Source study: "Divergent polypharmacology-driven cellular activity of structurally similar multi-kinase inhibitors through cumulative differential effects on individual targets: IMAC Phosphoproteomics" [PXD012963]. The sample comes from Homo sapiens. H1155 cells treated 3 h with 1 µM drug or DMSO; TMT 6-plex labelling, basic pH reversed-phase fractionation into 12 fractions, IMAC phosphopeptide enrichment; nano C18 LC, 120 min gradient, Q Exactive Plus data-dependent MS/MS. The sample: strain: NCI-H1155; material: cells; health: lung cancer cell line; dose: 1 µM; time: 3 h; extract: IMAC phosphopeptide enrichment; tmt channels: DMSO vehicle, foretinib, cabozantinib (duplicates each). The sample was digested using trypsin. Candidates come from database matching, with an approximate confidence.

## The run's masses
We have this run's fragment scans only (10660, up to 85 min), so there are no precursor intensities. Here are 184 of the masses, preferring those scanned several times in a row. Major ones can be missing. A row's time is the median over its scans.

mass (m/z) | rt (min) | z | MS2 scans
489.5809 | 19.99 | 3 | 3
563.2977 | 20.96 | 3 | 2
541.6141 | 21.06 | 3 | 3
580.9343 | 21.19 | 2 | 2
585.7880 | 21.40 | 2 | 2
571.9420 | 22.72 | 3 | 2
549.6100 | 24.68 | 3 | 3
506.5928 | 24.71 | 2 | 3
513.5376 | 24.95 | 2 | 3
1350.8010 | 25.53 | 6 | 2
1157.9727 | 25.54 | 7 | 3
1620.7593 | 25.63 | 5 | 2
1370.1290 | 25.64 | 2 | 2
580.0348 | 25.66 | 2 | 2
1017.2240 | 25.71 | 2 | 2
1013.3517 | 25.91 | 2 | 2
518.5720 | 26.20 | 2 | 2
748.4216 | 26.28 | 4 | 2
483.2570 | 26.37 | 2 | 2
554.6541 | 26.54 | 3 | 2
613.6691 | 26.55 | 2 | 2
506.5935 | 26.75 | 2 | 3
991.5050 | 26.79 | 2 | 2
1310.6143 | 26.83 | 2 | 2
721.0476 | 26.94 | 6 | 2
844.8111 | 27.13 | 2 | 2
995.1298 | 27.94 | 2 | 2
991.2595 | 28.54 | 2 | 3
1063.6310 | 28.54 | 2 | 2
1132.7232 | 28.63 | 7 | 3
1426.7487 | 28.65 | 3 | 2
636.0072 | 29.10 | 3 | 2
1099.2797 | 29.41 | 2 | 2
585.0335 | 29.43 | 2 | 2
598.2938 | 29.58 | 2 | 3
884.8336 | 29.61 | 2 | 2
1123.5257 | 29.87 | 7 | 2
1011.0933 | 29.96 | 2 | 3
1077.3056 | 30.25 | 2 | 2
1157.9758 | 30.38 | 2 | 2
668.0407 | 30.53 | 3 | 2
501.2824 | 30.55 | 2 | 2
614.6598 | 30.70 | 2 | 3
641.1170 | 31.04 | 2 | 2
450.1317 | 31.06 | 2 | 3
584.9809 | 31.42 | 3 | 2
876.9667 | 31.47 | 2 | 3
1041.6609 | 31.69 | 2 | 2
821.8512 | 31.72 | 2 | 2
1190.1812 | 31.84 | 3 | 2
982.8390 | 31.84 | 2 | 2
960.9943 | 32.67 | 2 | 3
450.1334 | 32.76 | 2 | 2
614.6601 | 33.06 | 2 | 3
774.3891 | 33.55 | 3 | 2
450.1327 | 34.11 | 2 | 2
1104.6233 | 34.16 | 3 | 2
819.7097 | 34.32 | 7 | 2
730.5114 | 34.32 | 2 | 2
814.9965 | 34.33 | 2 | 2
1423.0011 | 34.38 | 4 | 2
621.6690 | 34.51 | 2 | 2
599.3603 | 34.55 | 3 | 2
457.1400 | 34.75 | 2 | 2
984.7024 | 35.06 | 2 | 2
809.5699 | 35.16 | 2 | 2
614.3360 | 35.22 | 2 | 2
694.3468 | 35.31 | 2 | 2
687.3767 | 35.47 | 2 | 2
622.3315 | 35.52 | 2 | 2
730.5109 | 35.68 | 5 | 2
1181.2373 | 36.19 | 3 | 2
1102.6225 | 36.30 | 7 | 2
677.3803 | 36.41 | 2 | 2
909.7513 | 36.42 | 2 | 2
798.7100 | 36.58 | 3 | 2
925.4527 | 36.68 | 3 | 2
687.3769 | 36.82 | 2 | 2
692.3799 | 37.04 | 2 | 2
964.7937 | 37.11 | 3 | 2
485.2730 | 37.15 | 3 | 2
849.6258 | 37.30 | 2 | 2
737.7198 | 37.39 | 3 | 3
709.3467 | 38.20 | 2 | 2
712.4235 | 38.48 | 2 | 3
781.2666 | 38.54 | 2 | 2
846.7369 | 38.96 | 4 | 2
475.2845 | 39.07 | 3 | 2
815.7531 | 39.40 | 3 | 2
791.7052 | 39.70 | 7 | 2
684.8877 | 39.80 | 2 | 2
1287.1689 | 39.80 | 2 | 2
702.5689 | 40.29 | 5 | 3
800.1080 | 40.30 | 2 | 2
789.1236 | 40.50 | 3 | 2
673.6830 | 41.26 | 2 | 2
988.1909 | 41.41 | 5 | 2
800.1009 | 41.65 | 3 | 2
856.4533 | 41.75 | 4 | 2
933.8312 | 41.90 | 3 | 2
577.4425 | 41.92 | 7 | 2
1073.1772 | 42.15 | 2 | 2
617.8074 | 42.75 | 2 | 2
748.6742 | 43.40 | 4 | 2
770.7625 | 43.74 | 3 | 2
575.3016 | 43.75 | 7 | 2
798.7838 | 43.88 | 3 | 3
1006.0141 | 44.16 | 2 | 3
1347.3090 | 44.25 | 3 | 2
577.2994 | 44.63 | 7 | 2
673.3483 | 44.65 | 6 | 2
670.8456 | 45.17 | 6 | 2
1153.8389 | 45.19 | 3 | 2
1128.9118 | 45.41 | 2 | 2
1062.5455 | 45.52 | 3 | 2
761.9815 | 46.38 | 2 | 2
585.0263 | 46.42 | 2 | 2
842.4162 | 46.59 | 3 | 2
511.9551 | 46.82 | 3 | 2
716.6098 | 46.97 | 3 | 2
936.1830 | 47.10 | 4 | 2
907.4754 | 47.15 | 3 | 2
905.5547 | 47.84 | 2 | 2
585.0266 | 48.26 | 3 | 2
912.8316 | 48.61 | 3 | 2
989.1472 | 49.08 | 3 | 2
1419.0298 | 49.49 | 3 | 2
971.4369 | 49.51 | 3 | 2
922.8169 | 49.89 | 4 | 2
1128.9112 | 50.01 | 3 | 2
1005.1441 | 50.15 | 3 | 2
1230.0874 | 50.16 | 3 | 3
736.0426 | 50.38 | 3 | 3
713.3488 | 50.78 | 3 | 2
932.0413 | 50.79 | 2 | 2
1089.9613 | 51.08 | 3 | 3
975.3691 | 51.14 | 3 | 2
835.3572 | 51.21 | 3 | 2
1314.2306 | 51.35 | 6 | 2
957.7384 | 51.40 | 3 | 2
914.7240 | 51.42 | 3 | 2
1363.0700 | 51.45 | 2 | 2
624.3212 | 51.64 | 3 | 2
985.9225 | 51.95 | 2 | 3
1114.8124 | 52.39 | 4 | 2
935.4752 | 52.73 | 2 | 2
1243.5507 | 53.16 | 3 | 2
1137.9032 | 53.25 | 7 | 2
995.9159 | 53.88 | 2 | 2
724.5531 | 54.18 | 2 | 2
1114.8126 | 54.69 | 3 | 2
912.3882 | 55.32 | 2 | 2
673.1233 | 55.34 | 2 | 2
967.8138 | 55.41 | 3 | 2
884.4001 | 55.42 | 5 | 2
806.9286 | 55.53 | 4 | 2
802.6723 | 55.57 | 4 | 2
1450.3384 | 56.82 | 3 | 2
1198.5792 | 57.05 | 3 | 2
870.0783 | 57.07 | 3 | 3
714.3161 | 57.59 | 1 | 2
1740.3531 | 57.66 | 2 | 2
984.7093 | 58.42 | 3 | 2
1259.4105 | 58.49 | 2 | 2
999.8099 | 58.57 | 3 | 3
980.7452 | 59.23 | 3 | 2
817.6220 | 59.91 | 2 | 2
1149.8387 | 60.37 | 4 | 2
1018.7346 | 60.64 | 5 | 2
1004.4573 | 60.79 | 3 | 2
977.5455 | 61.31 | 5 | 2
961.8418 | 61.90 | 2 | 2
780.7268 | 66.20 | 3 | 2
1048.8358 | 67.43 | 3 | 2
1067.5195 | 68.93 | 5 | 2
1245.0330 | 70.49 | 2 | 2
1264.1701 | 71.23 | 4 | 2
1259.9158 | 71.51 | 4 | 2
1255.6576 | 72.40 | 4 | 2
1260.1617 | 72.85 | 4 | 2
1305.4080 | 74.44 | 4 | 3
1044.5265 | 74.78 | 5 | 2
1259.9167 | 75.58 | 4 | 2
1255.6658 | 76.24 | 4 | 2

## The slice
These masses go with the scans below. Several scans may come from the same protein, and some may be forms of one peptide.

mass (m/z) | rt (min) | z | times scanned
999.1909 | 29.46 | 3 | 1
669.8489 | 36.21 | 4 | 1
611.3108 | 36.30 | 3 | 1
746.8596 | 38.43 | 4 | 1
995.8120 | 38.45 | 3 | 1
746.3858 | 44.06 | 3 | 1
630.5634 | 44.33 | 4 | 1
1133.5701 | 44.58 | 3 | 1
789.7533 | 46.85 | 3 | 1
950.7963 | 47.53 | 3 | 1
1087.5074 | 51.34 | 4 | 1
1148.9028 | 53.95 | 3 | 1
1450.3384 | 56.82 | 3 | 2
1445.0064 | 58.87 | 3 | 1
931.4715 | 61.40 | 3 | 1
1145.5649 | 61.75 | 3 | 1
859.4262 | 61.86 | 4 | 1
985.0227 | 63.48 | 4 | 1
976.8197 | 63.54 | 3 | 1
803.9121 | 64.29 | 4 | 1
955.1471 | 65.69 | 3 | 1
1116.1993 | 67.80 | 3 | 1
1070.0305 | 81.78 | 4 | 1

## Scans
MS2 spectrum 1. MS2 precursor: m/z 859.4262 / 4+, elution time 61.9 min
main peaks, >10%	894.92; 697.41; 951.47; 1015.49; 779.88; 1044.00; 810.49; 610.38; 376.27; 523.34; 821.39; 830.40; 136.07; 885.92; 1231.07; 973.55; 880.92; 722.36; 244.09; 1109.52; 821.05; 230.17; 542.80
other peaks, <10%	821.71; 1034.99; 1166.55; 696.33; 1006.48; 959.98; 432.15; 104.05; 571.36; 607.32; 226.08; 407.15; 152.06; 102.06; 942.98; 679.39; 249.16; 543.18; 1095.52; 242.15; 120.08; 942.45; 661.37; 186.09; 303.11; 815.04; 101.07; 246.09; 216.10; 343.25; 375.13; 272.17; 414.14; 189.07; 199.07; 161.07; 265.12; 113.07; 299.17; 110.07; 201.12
Rank 1: (+229.16)-LLDRNQDETEDTELQGMNEYLSSFK(+229.16) selected as M+1 - 90%
Annotation: 101.07 Imm-Q | 102.06 Imm-E | 104.05 Imm-M | 120.08 Imm-F | 136.07 Imm-Y | 161.07 internal-GM-CO | 186.09 internal-QG | 189.07 internal-GM | 201.12 internal-LS | 216.10 internal-QD-CO | 230.17 intact tag | 242.15 internal-LQ | 244.09 internal-QD | 246.09 internal-MN | 299.17 internal-LQG | 303.11 internal-GMN | 343.25 b1 | 375.13 internal-MNE | 376.27 y1 | 407.15 internal-NEY | 432.15 internal-GMNE | 523.34 y2 | 542.80 b7++ | 571.36 b3 | 607.32 b8++ | 610.38 y3 | 679.39 y4-H2O | 697.41 y4 | 722.36 b10++ | 779.88 b11++ | 810.49 y5 | 830.40 b12++ | 885.92 b13-H2O++ | 894.92 b13++ | 942.45 b14-H2O++ | 951.47 b14++ | 973.55 y6 | 1006.48 b15-H2O++ | 1015.49 b15++ | 1034.99 b16-H2O++ | 1044.00 b16++ | 1109.52 b17++ | 1166.55 b18++ | 1231.07 b19++

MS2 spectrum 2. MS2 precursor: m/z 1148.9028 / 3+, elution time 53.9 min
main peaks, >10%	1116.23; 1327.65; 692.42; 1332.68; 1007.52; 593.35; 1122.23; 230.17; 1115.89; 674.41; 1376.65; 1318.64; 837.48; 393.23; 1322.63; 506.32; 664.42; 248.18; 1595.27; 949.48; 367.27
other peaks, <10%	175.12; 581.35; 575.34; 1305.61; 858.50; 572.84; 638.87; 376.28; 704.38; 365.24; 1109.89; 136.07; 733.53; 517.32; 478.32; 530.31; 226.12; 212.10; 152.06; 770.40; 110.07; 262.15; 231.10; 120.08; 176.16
Rank 1: (+229.16)-YLSVPPSPNISTSESRS(+79.97)PPEGDTTLFLSR selected as M+1 - 65%; alternatively (+229.16)-YLSVPPS(+79.97)PNISTSESRSPPEGDTTLFLSR selected as M+1 - 15%
The fragments leave the site open.
Source protein: Death-inducer obliterator 1 (DIDO1, Q9BTC0)
Annotation under the best match: 120.08 Imm-F | 175.12 y1 | 212.10 internal-PN | 230.17 intact tag | 262.15 y2 | 365.24 a1 | 393.23 b1 | 478.32 a2 | 506.32 b2 | 575.34 b3-H2O | 593.35 b3 | 664.42 a4 | 674.41 b4-H2O | 692.42 b4 | 837.48 y7 | 1007.52 b17-H3PO4++ | 1327.65 y25-H3PO4++ | 1332.68 y12 | 1376.65 y25++

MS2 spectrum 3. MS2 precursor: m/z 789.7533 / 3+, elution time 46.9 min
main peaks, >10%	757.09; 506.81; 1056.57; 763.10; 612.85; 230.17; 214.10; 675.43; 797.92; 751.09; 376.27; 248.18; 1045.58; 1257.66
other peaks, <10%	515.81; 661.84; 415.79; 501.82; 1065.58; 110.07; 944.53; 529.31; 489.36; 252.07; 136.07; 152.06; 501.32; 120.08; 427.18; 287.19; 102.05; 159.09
Rank 1: (+229.16)-GLEGK(+229.16)S(+79.97)PDTGPDWLK(+229.16) - 99%
Source protein: Histone-lysine N-methyltransferase 2D (KMT2D, O14686)
Annotation: 102.05 Imm-E | 159.09 Imm-W | 230.17 intact tag | 287.19 b1 | 376.27 y1 | 489.36 y2 | 501.32 a3 | 506.81 b6-H3PO4++ | 529.31 b3 | 612.85 b8-H3PO4++ | 661.84 b8++ | 675.43 y3 | 757.09 precursor-H3PO4+++ | 797.92 b12-H3PO4++ | 944.53 y6 | 1045.58 y7 | 1257.66 y9

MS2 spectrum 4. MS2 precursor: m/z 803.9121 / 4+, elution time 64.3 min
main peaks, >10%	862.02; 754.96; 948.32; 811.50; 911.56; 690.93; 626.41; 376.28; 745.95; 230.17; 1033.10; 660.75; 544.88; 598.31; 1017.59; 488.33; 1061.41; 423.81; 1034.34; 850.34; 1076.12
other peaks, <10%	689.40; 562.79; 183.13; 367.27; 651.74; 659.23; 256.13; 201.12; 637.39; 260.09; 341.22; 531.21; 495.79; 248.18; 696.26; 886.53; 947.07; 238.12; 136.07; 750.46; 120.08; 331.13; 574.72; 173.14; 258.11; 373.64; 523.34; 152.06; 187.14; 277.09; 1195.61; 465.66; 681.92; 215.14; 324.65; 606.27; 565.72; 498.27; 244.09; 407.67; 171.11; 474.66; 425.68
Rank 1: (+229.16)-S(+79.97)M(+15.99)DSSDLSDGAVTLQEYLELK(+229.16)K(+229.16) - 90%; alternatively (+229.16)-SM(+15.99)DS(+79.97)SDLSDGAVTLQEYLELK(+229.16)K(+229.16) - 5%
The fragments leave the site open.
Source protein: ARF GTPase-activating protein GIT1 (GIT1, Q9Y2X7)
Annotation under the best match: 171.11 internal-AV | 187.14 internal-TL-CO | 201.12 internal-LS | 215.14 internal-TL | 230.17 intact tag | 244.09 internal-DGA | 258.11 internal-QE | 260.09 internal-SDG | 331.13 internal-SDGA | 367.27 y2++ | 376.28 y1 | 423.81 y3++ | 488.33 y4++ | 544.88 y5++ | 626.41 y6++ | 659.23 b3 | 681.92 y7-H2O++ | 690.93 y7++ | 745.95 y8-H2O++ | 754.96 y8++ | 811.50 y9++ | 850.34 b6-H3PO4 | 862.02 y10++ | 911.56 y11++ | 948.32 b6 | 1033.10 y14++ | 1061.41 b7

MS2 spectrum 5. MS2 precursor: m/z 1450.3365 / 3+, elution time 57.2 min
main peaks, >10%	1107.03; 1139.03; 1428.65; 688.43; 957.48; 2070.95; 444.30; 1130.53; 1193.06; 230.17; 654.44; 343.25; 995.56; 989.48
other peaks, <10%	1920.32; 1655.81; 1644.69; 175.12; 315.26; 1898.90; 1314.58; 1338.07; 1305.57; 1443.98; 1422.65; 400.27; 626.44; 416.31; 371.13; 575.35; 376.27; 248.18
Rank 1: (+229.16)-LTPLPEDNSMNVDQDGDPSDRM(+15.99)EVQEQEEDISSLIR selected as M+2 - 90%
Source protein: DNA-dependent protein kinase catalytic subunit (PRKDC, P78527)
Annotation: 175.12 y1 | 230.17 intact tag | 315.26 a1 | 343.25 b1 | 416.31 a2 | 444.30 b2 | 575.35 y5 | 626.44 a4 | 654.44 b4 | 688.43 y6 | 957.48 y16-CH4SO++ | 989.48 y16++ | 995.56 b7 | 1107.03 y19-CH4SO++ | 1130.53 y19-NH3++ | 1139.03 y19++ | 1655.81 b13 | 1898.90 b15 | 2070.95 b17

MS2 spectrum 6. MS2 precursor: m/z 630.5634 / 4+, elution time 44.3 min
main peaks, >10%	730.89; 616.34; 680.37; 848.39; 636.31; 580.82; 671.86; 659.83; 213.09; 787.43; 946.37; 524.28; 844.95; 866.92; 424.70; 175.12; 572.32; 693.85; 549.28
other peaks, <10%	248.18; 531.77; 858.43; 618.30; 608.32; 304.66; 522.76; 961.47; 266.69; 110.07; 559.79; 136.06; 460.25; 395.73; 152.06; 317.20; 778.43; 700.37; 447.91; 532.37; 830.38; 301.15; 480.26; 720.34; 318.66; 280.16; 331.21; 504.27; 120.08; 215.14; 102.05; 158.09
Rank 1: (+229.16)-SYS(+79.97)SPDITQAIQEEEK(+229.16)R - 50%; alternatively (+229.16)-SYSS(+79.97)PDITQAIQEEEK(+229.16)R - 50%
The fragments leave the site open.
Source protein: Ubiquitin carboxyl-terminal hydrolase 8 (USP8, P40818)
Annotation under the best match: 102.05 Imm-E | 158.09 y1-NH3 | 175.12 y1 | 213.09 internal-PD | 215.14 internal-IT | 266.69 y2++ | 301.15 internal-TQA | 317.20 b1 | 331.21 y3++ | 395.73 y4++ | 460.25 y5++ | 480.26 b2 | 524.28 y6++ | 532.37 y2 | 549.28 b3-H3PO4 | 580.82 y7++ | 616.34 y8++ | 636.31 b4-H3PO4 | 671.86 y9-NH3++ | 680.37 y9++ | 730.89 y10++ | 778.43 y11-H2O++ | 787.43 y11++ | 844.95 y12++ | 848.39 b6-H3PO4 | 946.37 b6 | 961.47 b7-H3PO4

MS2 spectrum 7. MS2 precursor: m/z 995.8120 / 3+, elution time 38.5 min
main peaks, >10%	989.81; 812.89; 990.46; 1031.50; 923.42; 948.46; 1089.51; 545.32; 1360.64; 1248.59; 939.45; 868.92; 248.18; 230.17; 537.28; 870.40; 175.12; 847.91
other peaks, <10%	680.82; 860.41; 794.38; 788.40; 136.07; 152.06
Rank 1: (+229.16)-SLDNEWDRDYGRPLDEQESQFR selected as M+1 - 90%
Source protein: YLP motif-containing protein 1 (YLPM1, P49750)
Annotation: 175.12 y1 | 230.17 intact tag | 537.28 y4 | 545.32 b3 | 680.82 b9++ | 788.40 b5 | 794.38 y6 | 812.89 y13++ | 860.41 b12-NH3++ | 868.92 b12++ | 870.40 y14++ | 923.42 y7 | 939.45 y15-H2O++ | 948.46 y15++ | 989.81 precursor-NH3+++ | 1031.50 b15++ | 1089.51 b7 | 1248.59 y10 | 1360.64 b9

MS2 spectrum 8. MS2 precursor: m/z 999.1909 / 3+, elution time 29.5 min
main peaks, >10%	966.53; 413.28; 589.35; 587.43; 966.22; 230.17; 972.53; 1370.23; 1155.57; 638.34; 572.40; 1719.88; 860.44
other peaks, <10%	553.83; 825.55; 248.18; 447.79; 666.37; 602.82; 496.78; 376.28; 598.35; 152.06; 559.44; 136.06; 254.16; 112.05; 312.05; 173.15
Rank 1: [+229.1629]-K[+229.1629]PESPYGNLC[+58.0055]DAPDS[+79.9663]PRPVK[+229.1629] - 90%
Source protein: A-kinase anchor protein 11 (AKAP11, Q9UKA4)
Annotation: 230.17 intact tag | 254.16 internal-PR | 376.28 y1 | 413.28 y5++ | 447.79 y6-H3PO4++ | 496.78 y6++ | 553.83 y8-H3PO4++ | 559.44 a1 | 572.40 y3 | 587.43 b1 | 589.35 y9-H3PO4++ | 602.82 y8++ | 638.34 y9++ | 666.37 b8++ | 825.55 y5 | 966.53 precursor-H3PO4+++

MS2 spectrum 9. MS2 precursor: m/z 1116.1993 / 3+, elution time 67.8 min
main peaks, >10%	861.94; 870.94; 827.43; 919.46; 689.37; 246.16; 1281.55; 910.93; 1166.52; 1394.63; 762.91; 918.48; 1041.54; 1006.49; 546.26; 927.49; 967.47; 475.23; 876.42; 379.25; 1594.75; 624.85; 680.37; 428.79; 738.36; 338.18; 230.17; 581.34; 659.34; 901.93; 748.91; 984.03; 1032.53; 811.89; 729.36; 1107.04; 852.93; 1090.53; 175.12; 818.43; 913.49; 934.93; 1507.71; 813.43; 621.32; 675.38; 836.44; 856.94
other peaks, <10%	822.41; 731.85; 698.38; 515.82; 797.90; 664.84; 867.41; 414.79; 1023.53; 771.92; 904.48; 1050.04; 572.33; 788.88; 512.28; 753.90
Rank 1: [+229.1629]-T[+79.9663]K[+229.1629]SVSSMSEFESLLDC[+58.0055]SPYLAGGDAR - 60%; alternatively [+229.1629]-TK[+229.1629]S[+79.9663]VSSMSEFESLLDC[+58.0055]SPYLAGGDAR - 30%
The fragments leave the site open.
Source protein: Microtubule cross-linking factor 2 (MTCL2, O94964)
Annotation under the best match: 175.12 y1 | 230.17 intact tag | 246.16 y2 | 379.25 b3-H3PO4++ | 428.79 b4-H3PO4++ | 475.23 y5 | 512.28 b5-H2O++ | 515.82 b6-H3PO4++ | 546.26 y6 | 581.34 b7-H3PO4++ | 621.32 b7-H2O++ | 624.85 b8-H3PO4++ | 659.34 y7 | 664.84 b8-H2O++ | 689.37 b9-H3PO4++ | 729.36 b9-H2O++ | 738.36 b9++ | 762.91 b10-H3PO4++ | 811.89 b10++ | 822.41 y8 | 827.43 b11-H3PO4++ | 867.41 b11-H2O++ | 870.94 b12-H3PO4++ | 876.42 b11++ | 910.93 b12-H2O++ | 919.46 y9 | 927.49 b13-H3PO4++ | 967.47 b13-H2O++ | 984.03 b14-H3PO4++ | 1006.49 y10 | 1041.54 b15-H3PO4++ | 1090.53 b15++ | 1281.55 y24-NH3++

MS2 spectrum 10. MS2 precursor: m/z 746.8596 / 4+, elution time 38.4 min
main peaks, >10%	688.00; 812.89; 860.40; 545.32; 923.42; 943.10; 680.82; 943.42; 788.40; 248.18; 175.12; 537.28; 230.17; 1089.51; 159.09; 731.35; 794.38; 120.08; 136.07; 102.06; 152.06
Rank 1: (+229.16)-SLDNEWDRDYGRPLDEQESQFR - 90%
Source protein: YLP motif-containing protein 1 (YLPM1, P49750)
Annotation: 102.06 Imm-E | 120.08 Imm-F | 159.09 Imm-W | 175.12 y1 | 230.17 intact tag | 537.28 y4 | 545.32 b3 | 680.82 b9++ | 688.00 b15+++ | 788.40 b5 | 794.38 y6 | 812.89 y13++ | 860.40 b12-NH3++ | 923.42 y7 | 1089.51 b7

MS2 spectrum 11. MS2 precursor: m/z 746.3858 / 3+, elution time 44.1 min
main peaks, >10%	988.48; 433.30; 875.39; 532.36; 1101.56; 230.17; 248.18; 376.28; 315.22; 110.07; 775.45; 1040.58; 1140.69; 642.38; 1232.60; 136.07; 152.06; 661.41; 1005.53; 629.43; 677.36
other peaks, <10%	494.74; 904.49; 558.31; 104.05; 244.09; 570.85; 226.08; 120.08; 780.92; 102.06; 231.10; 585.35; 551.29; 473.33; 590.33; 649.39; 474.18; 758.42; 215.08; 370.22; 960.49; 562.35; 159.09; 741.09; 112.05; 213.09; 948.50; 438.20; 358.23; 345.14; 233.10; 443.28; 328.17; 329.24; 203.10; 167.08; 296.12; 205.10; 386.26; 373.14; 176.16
Rank 1: (+229.16)-VNDSDDLIMTENEVGK(+229.16) - 99%
Source protein: Death-inducer obliterator 1 (DIDO1, Q9BTC0)
Annotation: 102.06 Imm-E | 104.05 Imm-M | 203.10 internal-TE-CO | 205.10 internal-MT-CO | 213.09 internal-TE-H2O | 215.08 internal-MT-H2O | 226.08 internal-EN-H2O | 230.17 intact tag | 231.10 internal-TE | 233.10 internal-MT | 244.09 internal-EN | 329.24 b1 | 345.14 internal-TEN | 373.14 internal-ENE | 376.28 y1 | 433.30 y2 | 443.28 b2 | 474.18 internal-TENE | 532.36 y3 | 558.31 b3 | 661.41 y4 | 758.42 y5-NH3 | 775.45 y5 | 875.39 b6 | 904.49 y6 | 960.49 a7 | 988.48 b7 | 1005.53 y7 | 1101.56 b8 | 1232.60 b9

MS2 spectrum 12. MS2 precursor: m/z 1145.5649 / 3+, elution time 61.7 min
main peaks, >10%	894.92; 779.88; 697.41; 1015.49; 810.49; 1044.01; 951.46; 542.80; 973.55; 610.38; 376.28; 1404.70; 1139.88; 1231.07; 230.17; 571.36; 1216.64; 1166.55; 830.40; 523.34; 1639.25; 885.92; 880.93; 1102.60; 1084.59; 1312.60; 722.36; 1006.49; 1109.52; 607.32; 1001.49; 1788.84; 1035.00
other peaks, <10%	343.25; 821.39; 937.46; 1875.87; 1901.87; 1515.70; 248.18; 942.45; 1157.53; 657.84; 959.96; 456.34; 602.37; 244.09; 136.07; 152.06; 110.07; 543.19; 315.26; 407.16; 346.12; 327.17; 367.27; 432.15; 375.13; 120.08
Rank 1: (+229.16)-LLDRNQDETEDTELQGMNEYLSSFK(+229.16) selected as M+1 - 90%
Annotation: 120.08 Imm-F | 136.07 Imm-Y | 230.17 intact tag | 244.09 internal-QD | 315.26 a1 | 343.25 b1 | 346.12 internal-DET | 375.13 internal-MNE | 376.28 y1 | 407.16 internal-NEY | 432.15 internal-GMNE | 456.34 b2 | 523.34 y2 | 542.80 b7++ | 571.36 b3 | 607.32 b8++ | 610.38 y3 | 657.84 b9++ | 697.41 y4 | 722.36 b10++ | 779.88 b11++ | 810.49 y5 | 821.39 b12-H2O++ | 830.40 b12++ | 885.92 b13-H2O++ | 894.92 b13++ | 951.46 b14++ | 973.55 y6 | 1006.49 b15-H2O++ | 1015.49 b15++ | 1035.00 b16-H2O++ | 1044.01 b16++ | 1084.59 b7 | 1102.60 y7 | 1109.52 b17++ | 1166.55 b18++ | 1216.64 y8 | 1231.07 b19++ | 1312.60 b20++ | 1404.70 y10 | 1788.84 b13

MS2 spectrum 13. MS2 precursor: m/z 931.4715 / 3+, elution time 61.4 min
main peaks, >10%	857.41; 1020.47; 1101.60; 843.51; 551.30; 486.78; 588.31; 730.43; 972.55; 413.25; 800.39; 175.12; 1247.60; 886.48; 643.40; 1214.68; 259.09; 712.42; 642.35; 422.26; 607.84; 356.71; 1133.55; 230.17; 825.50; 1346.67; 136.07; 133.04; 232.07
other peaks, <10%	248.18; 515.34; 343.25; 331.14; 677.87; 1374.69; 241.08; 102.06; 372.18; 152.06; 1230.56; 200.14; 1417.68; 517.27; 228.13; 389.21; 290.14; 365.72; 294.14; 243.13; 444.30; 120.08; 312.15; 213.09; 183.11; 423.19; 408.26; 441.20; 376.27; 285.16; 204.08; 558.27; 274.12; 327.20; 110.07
Rank 1: [+229.1629]-ITAQSIEELC[+58.0055]AVNLYGPDAQVDR - 90%
Source protein: DNA-dependent protein kinase catalytic subunit (PRKDC, P78527)
Annotation: 102.06 Imm-E | 175.12 y1 | 200.14 internal-NL-CO | 213.09 internal-PD | 228.13 internal-NL | 230.17 intact tag | 241.08 internal-EE-H2O | 243.13 internal-IE | 259.09 internal-EE | 285.16 internal-AVN | 290.14 y2 | 327.20 internal-VNL | 343.25 b1 | 372.18 internal-IEE | 389.21 y3 | 444.30 b2 | 515.34 b3 | 517.27 y4 | 588.31 y5 | 643.40 b4 | 712.42 b5-H2O | 730.43 b5 | 800.39 y7 | 825.50 b6-H2O | 843.51 b6 | 857.41 y8 | 972.55 b7 | 1020.47 y9 | 1101.60 b8 | 1133.55 y10 | 1214.68 b9 | 1247.60 y11 | 1346.67 y12

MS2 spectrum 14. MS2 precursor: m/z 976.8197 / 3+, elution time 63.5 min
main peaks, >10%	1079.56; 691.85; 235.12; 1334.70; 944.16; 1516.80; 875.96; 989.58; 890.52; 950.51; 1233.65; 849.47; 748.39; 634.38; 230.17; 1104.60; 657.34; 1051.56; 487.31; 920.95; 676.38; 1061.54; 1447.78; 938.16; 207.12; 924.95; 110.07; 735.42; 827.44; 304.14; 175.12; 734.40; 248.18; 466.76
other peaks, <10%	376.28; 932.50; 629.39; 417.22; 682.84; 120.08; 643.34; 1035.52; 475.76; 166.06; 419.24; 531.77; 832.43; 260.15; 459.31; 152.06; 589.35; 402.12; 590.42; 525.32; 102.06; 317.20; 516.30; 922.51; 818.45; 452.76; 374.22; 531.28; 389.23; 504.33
Rank 1: (+229.16)-SGLFTNTEPHS(+79.97)ITEDVTISAVMLR selected as M+1 - 99%
Source protein: Nuclear pore complex protein Nup107 (NUP107, P57740)
Annotation: 102.06 Imm-E | 110.07 Imm-H | 175.12 y1 | 207.12 internal-PH-CO | 230.17 intact tag | 235.12 internal-PH | 317.20 b1 | 374.22 b2 | 402.12 internal-PHS(+79.97) | 419.24 y3 | 459.31 a3 | 487.31 b3 | 589.35 y5 | 634.38 b4 | 657.34 b10++ | 676.38 y6 | 691.85 b11-H3PO4++ | 735.42 b5 | 748.39 b12-H3PO4++ | 827.44 y15-H3PO4++ | 849.47 b6 | 875.96 y16-H3PO4++ | 890.52 y8 | 920.95 b15-H3PO4++ | 924.95 y16++ | 932.50 b7-H2O | 950.51 b7 | 989.58 y9 | 1051.56 a8 | 1061.54 b8-H2O | 1079.56 b8 | 1104.60 y10 | 1233.65 y11 | 1334.70 y12 | 1447.78 y13 | 1516.80 y14-H3PO4

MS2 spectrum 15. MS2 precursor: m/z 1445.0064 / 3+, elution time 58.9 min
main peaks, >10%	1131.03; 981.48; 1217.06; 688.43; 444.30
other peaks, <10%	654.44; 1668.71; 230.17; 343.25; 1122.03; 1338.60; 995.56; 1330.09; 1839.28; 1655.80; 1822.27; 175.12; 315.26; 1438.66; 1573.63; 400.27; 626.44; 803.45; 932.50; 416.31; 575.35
Rank 1: (+229.16)-LTPLPEDNSMNVDQDGDPSDRMEVQEQEEDISSLIR selected as M+2 - 90%
Source protein: DNA-dependent protein kinase catalytic subunit (PRKDC, P78527)
Annotation: 175.12 y1 | 230.17 intact tag | 315.26 a1 | 343.25 b1 | 416.31 a2 | 444.30 b2 | 575.35 y5 | 626.44 a4 | 654.44 b4 | 688.43 y6 | 803.45 y7 | 932.50 y8 | 981.48 y16++ | 995.56 b7 | 1122.03 y19-H2O++ | 1131.03 y19++ | 1217.06 y21++ | 1330.09 y23-NH3++ | 1338.60 y23++ | 1438.66 precursor-NH3+++ | 1655.80 b13 | 1668.71 y29++ | 1839.28 y32++

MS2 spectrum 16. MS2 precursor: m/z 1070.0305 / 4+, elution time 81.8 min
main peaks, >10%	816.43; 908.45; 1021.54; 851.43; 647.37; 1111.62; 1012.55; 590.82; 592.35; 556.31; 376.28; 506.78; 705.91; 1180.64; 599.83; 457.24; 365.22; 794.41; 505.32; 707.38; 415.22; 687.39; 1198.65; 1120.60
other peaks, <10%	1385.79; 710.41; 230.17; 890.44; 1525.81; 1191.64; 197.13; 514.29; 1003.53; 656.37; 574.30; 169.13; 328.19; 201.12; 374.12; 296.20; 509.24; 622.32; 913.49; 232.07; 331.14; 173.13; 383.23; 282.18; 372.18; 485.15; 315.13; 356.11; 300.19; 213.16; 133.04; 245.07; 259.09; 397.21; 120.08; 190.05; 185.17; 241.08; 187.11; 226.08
Rank 1: [+229.1629]-QSELEPVVSLVDVLEEDEELENEAC[+58.0055]AVLGGSDSEK[+229.1629] - 90%
Source protein: Putative E3 ubiquitin-protein ligase UBR7 (UBR7, Q8N806)
Annotation: 169.13 internal-PV-CO | 173.13 internal-SL-CO | 185.17 internal-LV-CO | 187.11 internal-VS | 197.13 internal-PV | 201.12 internal-SL | 213.16 internal-LV | 230.17 intact tag | 241.08 internal-EE-H2O | 245.07 internal-ED | 259.09 internal-EE | 282.18 internal-VSL-H2O | 296.20 internal-PVV | 300.19 internal-VSL | 328.19 internal-LVD | 356.11 internal-EED-H2O | 372.18 internal-ELE | 374.12 internal-EED | 376.28 y1 | 383.23 internal-PVVS | 415.22 internal-SLVD | 505.32 y2 | 574.30 b3 | 592.35 y3 | 687.39 b4 | 707.38 y4 | 794.41 y5 | 816.43 b5 | 851.43 y6 | 890.44 y7-H2O | 908.45 y7 | 913.49 b6 | 1003.53 y8-H2O | 1012.55 b7 | 1021.54 y8 | 1111.62 b8 | 1120.60 y9 | 1180.64 b9-H2O | 1191.64 y10 | 1198.65 b9

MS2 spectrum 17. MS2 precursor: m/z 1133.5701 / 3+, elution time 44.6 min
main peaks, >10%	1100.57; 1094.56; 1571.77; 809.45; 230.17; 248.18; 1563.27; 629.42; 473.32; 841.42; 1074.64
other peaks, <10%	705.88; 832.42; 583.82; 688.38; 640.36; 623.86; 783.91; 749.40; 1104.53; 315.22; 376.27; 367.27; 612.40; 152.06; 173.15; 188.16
Rank 1: (+229.16)-SFSK(+229.16)EELMSS(+79.97)DLEETAGSTSIPK(+229.16)R selected as M+2 - 75%; alternatively (+229.16)-SFSK(+229.16)EELMS(+79.97)SDLEETAGSTSIPK(+229.16)R selected as M+2 - 15%
The fragments leave the site open.
Source protein: Nucleolar protein 56 (NOP56, O00567)
Annotation under the best match: 230.17 intact tag | 315.22 y3++ | 583.82 b6++ | 612.40 y3-NH3 | 623.86 y10++ | 629.42 y3 | 640.36 b7++ | 688.38 y11++ | 705.88 b8++ | 749.40 b9++ | 783.91 b10-H3PO4++ | 809.45 y13++ | 841.42 b11-H3PO4++ | 1074.64 y8

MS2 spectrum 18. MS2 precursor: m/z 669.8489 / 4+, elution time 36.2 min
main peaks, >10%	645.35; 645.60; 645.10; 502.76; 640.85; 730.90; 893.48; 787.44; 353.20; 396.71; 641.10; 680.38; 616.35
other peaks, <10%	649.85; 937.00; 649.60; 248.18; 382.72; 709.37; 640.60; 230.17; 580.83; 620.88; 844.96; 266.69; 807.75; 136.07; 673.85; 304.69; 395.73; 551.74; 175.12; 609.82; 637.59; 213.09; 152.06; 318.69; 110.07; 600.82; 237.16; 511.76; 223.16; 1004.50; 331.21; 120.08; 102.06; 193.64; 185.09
Rank 1: (+229.16)-RSYS(+79.97)SPDITQAIQEEEK(+229.16)R selected as M+1 - 85%; alternatively (+229.16)-RSYSS(+79.97)PDITQAIQEEEK(+229.16)R selected as M+1 - 10%
The fragments leave the site open.
Source protein: Ubiquitin carboxyl-terminal hydrolase 8 (USP8, P40818)
Annotation under the best match: 102.06 Imm-E | 175.12 y1 | 185.09 internal-SP | 193.64 b1++ | 213.09 internal-PD | 230.17 intact tag | 237.16 b2++ | 266.69 y2++ | 318.69 b3++ | 331.21 y3++ | 353.20 b4-H3PO4++ | 395.73 y4++ | 396.71 b5-H3PO4++ | 502.76 b7-H3PO4++ | 551.74 b7++ | 580.83 y7++ | 609.82 b9-H3PO4++ | 616.35 y8++ | 645.10 precursor-H3PO4++++ | 645.35 precursor-H3PO4++++ M+1 | 645.60 precursor-H3PO4++++ M+2 | 673.85 b10-H3PO4++ | 680.38 y9++ | 709.37 b11-H3PO4++ | 730.90 y10++ | 787.44 y11++ | 844.96 y12++ | 893.48 y13++ | 937.00 y14++ | 1004.50 b7-H3PO4

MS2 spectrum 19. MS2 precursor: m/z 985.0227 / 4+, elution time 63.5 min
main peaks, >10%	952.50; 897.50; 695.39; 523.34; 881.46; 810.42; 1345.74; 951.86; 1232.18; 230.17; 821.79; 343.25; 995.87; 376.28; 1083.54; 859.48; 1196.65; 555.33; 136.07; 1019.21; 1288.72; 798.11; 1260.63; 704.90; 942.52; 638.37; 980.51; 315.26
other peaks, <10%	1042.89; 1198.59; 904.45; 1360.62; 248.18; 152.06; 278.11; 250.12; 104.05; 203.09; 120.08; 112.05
Rank 1: (+229.16)-LPDGYEFK(+229.16)FPNRLNLEAINYMAADGDFK(+229.16) selected as M+1 - 98%
Source protein: Galectin-1 (LGALS1, P09382)
Annotation: 104.05 Imm-M | 120.08 Imm-F | 136.07 Imm-Y | 203.09 internal-MA | 230.17 intact tag | 250.12 internal-NY-CO | 278.11 internal-NY | 315.26 a1 | 343.25 b1 | 376.28 y1 | 523.34 y2 | 555.33 b3 | 638.37 y3 | 695.39 y4 | 704.90 b8++ | 798.11 b16+++ | 810.42 y5 | 821.79 b17+++ | 859.48 b18+++ | 881.46 y6 | 897.50 b19+++ | 951.86 b20+++ | 952.50 y7 | 980.51 precursor-NH3++++ | 1019.21 b22+++ | 1042.89 b23+++ | 1083.54 y8 | 1196.65 b16++ | 1232.18 b17++ | 1288.72 b18++ | 1345.74 b19++

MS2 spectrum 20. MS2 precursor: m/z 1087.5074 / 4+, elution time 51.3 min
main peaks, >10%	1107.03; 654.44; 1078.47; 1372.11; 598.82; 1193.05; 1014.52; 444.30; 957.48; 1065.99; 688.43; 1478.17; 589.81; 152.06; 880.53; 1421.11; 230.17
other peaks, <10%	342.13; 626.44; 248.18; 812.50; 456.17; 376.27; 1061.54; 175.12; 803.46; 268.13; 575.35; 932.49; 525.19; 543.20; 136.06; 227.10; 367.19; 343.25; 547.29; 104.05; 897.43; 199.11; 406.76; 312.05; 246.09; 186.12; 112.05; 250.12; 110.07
Rank 1: (+229.16)-LTPLPEDNSMNVDQDGDPSDRM(+15.99)EVQEQEEDISSLIR - 50%; alternatively (+229.16)-LTPLPEDNSM(+15.99)NVDQDGDPSDRMEVQEQEEDISSLIR - 40%
The fragments leave the site open.
Source protein: DNA-dependent protein kinase catalytic subunit (PRKDC, P78527)
Annotation under the best match: 104.05 Imm-M | 175.12 y1 | 230.17 intact tag | 342.13 internal-PED | 343.25 b1 | 444.30 b2 | 456.17 internal-PEDN | 543.20 internal-PEDNS | 575.35 y5 | 626.44 a4 | 654.44 b4 | 688.43 y6 | 803.46 y7 | 880.53 b6 | 932.49 y8 | 1061.54 y9

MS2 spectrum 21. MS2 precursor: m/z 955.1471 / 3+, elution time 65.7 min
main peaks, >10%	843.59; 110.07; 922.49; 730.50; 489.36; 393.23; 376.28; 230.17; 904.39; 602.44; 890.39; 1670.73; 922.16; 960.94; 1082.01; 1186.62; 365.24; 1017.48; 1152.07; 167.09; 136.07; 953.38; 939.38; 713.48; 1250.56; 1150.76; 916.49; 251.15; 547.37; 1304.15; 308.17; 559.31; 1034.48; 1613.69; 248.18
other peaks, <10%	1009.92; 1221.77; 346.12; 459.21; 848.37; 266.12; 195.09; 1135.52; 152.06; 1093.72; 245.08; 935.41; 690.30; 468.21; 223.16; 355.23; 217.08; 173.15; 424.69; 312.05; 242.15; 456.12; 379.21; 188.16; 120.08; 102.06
Rank 1: [+229.1629]-YPS[+79.9663]C[+58.0055]ESVTDEYAGHLIQILK[+229.1629] selected as M+1 - 55%; alternatively [+229.1629]-YPSC[+58.0055]ES[+79.9663]VTDEYAGHLIQILK[+229.1629] selected as M+1 - 30%
The fragments leave the site open.
Source protein: A-kinase anchor protein 11 (AKAP11, Q9UKA4)
Annotation under the best match: 102.06 Imm-E | 110.07 Imm-H | 136.07 Imm-Y | 167.09 internal-GH-CO | 195.09 internal-GH | 217.08 internal-ES | 223.16 internal-HL-CO | 230.17 intact tag | 242.15 internal-IQ | 245.08 internal-DE | 251.15 internal-HL | 266.12 internal-AGH | 308.17 internal-GHL | 346.12 internal-TDE | 355.23 internal-LIQ | 365.24 a1 | 376.28 y1 | 379.21 internal-AGHL | 393.23 b1 | 489.36 y2 | 547.37 y7++ | 559.31 b3-H3PO4 | 602.44 y3 | 713.48 y4-NH3 | 730.50 y4 | 843.59 y5 | 922.16 precursor-H3PO4+++ | 922.49 precursor-H3PO4+++ M+1 | 1082.01 b17-H3PO4++ | 1093.72 y7 | 1150.76 y8 | 1186.62 y19-H3PO4++

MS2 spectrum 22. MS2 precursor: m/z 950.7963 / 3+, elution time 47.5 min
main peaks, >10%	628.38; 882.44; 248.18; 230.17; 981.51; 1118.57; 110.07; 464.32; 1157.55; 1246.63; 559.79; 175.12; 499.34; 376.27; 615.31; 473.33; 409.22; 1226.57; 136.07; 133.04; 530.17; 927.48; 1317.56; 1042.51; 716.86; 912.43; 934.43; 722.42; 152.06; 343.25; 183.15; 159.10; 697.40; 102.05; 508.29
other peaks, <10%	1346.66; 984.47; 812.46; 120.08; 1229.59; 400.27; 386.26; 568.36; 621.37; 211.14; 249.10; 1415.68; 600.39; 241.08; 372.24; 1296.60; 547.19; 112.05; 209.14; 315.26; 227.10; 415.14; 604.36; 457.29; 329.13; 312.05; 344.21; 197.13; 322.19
Rank 1: [+229.1629]-LGVEPSDDDC[+58.0055]VSVQHVC[+58.0055]TIVSFR - 90%
Source protein: Hexokinase-1 (HK1, P19367)
Annotation: 102.05 Imm-E | 110.07 Imm-H | 120.08 Imm-F | 175.12 y1 | 230.17 intact tag | 315.26 a1 | 322.19 y2 | 343.25 b1 | 400.27 b2 | 409.22 y3 | 415.14 internal-PSDD | 499.34 b3 | 508.29 y4 | 530.17 internal-PSDDD | 600.39 a4 | 615.31 y10-H2O++ | 621.37 y5 | 628.38 b4 | 722.42 y6 | 812.46 b6 | 927.48 b7 | 984.47 b16++ | 1042.51 b8 | 1157.55 b9 | 1229.59 y10-H2O

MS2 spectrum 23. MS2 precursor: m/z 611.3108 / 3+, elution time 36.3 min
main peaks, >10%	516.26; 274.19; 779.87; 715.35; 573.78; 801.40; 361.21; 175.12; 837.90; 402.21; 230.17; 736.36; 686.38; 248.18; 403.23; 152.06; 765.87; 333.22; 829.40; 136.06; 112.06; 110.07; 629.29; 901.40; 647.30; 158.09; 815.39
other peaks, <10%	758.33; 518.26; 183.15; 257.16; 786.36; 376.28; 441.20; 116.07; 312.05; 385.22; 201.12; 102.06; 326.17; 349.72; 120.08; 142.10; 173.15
Rank 1: (+229.16)-MPLDDLDREDEVR - 99%
Source protein: Nuclear pore complex protein Nup107 (NUP107, P57740)
Annotation: 102.06 Imm-E | 158.09 y1-NH3 | 175.12 y1 | 230.17 intact tag | 257.16 y2-NH3 | 274.19 y2 | 326.17 internal-PLD | 333.22 a1 | 361.21 b1 | 385.22 y3-H2O | 402.21 y6++ | 403.23 y3 | 441.20 internal-PLDD | 516.26 y8++ | 518.26 y4 | 573.78 y9++ | 629.29 y5-H2O | 647.30 y5 | 686.38 b4 | 715.35 b10++ | 736.36 y12++ | 779.87 b11++ | 801.40 b5 | 829.40 b12++ | 901.40 y7-NH3

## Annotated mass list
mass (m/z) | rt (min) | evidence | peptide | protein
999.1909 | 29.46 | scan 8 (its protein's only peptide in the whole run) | [+229.1629]-K[+229.1629]PESPYGNLC[+58.0055]DAPDS[+79.9663]PRPVK[+229.1629] | AKAP11 (rests on one peptide)
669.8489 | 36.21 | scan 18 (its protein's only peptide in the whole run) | (+229.16)-RSYS(+79.97)SPDITQAIQEEEK(+229.16)R selected as M+1 (site uncertain) | USP8 (rests on one peptide)
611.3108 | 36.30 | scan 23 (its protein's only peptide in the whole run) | (+229.16)-MPLDDLDREDEVR | NUP107 (rests on one peptide)
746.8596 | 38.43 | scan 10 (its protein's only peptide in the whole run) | (+229.16)-SLDNEWDRDYGRPLDEQESQFR | YLPM1 (rests on one peptide)
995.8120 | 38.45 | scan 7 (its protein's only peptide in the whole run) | (+229.16)-SLDNEWDRDYGRPLDEQESQFR selected as M+1 | YLPM1 (rests on one peptide)
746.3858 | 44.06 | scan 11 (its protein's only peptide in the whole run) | (+229.16)-VNDSDDLIMTENEVGK(+229.16) | DIDO1 (rests on one peptide)
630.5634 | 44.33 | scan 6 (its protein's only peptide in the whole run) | (+229.16)-SYS(+79.97)SPDITQAIQEEEK(+229.16)R (site uncertain) | USP8 (rests on one peptide)
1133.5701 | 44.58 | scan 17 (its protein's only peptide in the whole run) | (+229.16)-SFSK(+229.16)EELMSS(+79.97)DLEETAGSTSIPK(+229.16)R selected as M+2 (site uncertain) | NOP56 (rests on one peptide)
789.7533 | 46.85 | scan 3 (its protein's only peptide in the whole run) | (+229.16)-GLEGK(+229.16)S(+79.97)PDTGPDWLK(+229.16) | KMT2D (rests on one peptide)
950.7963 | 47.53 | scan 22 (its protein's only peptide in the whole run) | [+229.1629]-LGVEPSDDDC[+58.0055]VSVQHVC[+58.0055]TIVSFR | HK1 (rests on one peptide)
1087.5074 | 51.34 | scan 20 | (+229.16)-LTPLPEDNSMNVDQDGDPSDRM(+15.99)EVQEQEEDISSLIR (site uncertain) | PRKDC
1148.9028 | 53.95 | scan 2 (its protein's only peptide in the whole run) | (+229.16)-YLSVPPSPNISTSESRS(+79.97)PPEGDTTLFLSR selected as M+1 (site uncertain) | DIDO1 (rests on one peptide)
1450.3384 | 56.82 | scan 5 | (+229.16)-LTPLPEDNSMNVDQDGDPSDRM(+15.99)EVQEQEEDISSLIR selected as M+2 | PRKDC
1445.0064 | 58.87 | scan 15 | (+229.16)-LTPLPEDNSMNVDQDGDPSDRMEVQEQEEDISSLIR selected as M+2 | PRKDC
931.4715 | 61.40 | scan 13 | [+229.1629]-ITAQSIEELC[+58.0055]AVNLYGPDAQVDR | PRKDC
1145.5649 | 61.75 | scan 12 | (+229.16)-LLDRNQDETEDTELQGMNEYLSSFK(+229.16) selected as M+1 | -
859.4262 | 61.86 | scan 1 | (+229.16)-LLDRNQDETEDTELQGMNEYLSSFK(+229.16) selected as M+1 | -
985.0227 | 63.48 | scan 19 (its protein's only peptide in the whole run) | (+229.16)-LPDGYEFK(+229.16)FPNRLNLEAINYMAADGDFK(+229.16) selected as M+1 | LGALS1 (rests on one peptide)
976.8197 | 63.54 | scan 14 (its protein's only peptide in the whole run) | (+229.16)-SGLFTNTEPHS(+79.97)ITEDVTISAVMLR selected as M+1 | NUP107 (rests on one peptide)
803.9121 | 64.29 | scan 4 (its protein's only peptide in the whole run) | (+229.16)-S(+79.97)M(+15.99)DSSDLSDGAVTLQEYLELK(+229.16)K(+229.16) (site uncertain) | GIT1 (rests on one peptide)
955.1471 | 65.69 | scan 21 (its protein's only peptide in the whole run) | [+229.1629]-YPS[+79.9663]C[+58.0055]ESVTDEYAGHLIQILK[+229.1629] selected as M+1 (site uncertain) | AKAP11 (rests on one peptide)
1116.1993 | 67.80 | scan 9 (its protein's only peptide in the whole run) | [+229.1629]-T[+79.9663]K[+229.1629]SVSSMSEFESLLDC[+58.0055]SPYLAGGDAR (site uncertain) | MTCL2 (rests on one peptide)
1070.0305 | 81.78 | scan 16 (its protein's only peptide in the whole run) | [+229.1629]-QSELEPVVSLVDVLEEDEELENEAC[+58.0055]AVLGGSDSEK[+229.1629] | UBR7 (rests on one peptide)

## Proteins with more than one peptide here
- Scans 2 and 11: 2 peptides of Death-inducer obliterator 1 (DIDO1, Q9BTC0). These scans cover residues 686-701 and 1024-1052 of its 2240 residues.
- Scans 5, 13, 15 and 20: 2 peptides of DNA-dependent protein kinase catalytic subunit (PRKDC, P78527). These scans cover residues 1423-1445 and 3197-3232 of its 4128 residues.
- Scans 6 and 18: 2 peptides of Ubiquitin carboxyl-terminal hydrolase 8 (USP8, P40818). These scans cover residues 715-732 of its 1118 residues.
- Scans 8 and 21: 2 peptides of A-kinase anchor protein 11 (AKAP11, Q9UKA4). These scans cover residues 419-438 and 1335-1354 of its 1901 residues.
- Scans 14 and 23: 2 peptides of Nuclear pore complex protein Nup107 (NUP107, P57740). These scans cover residues 119-142 and 333-345 of its 925 residues.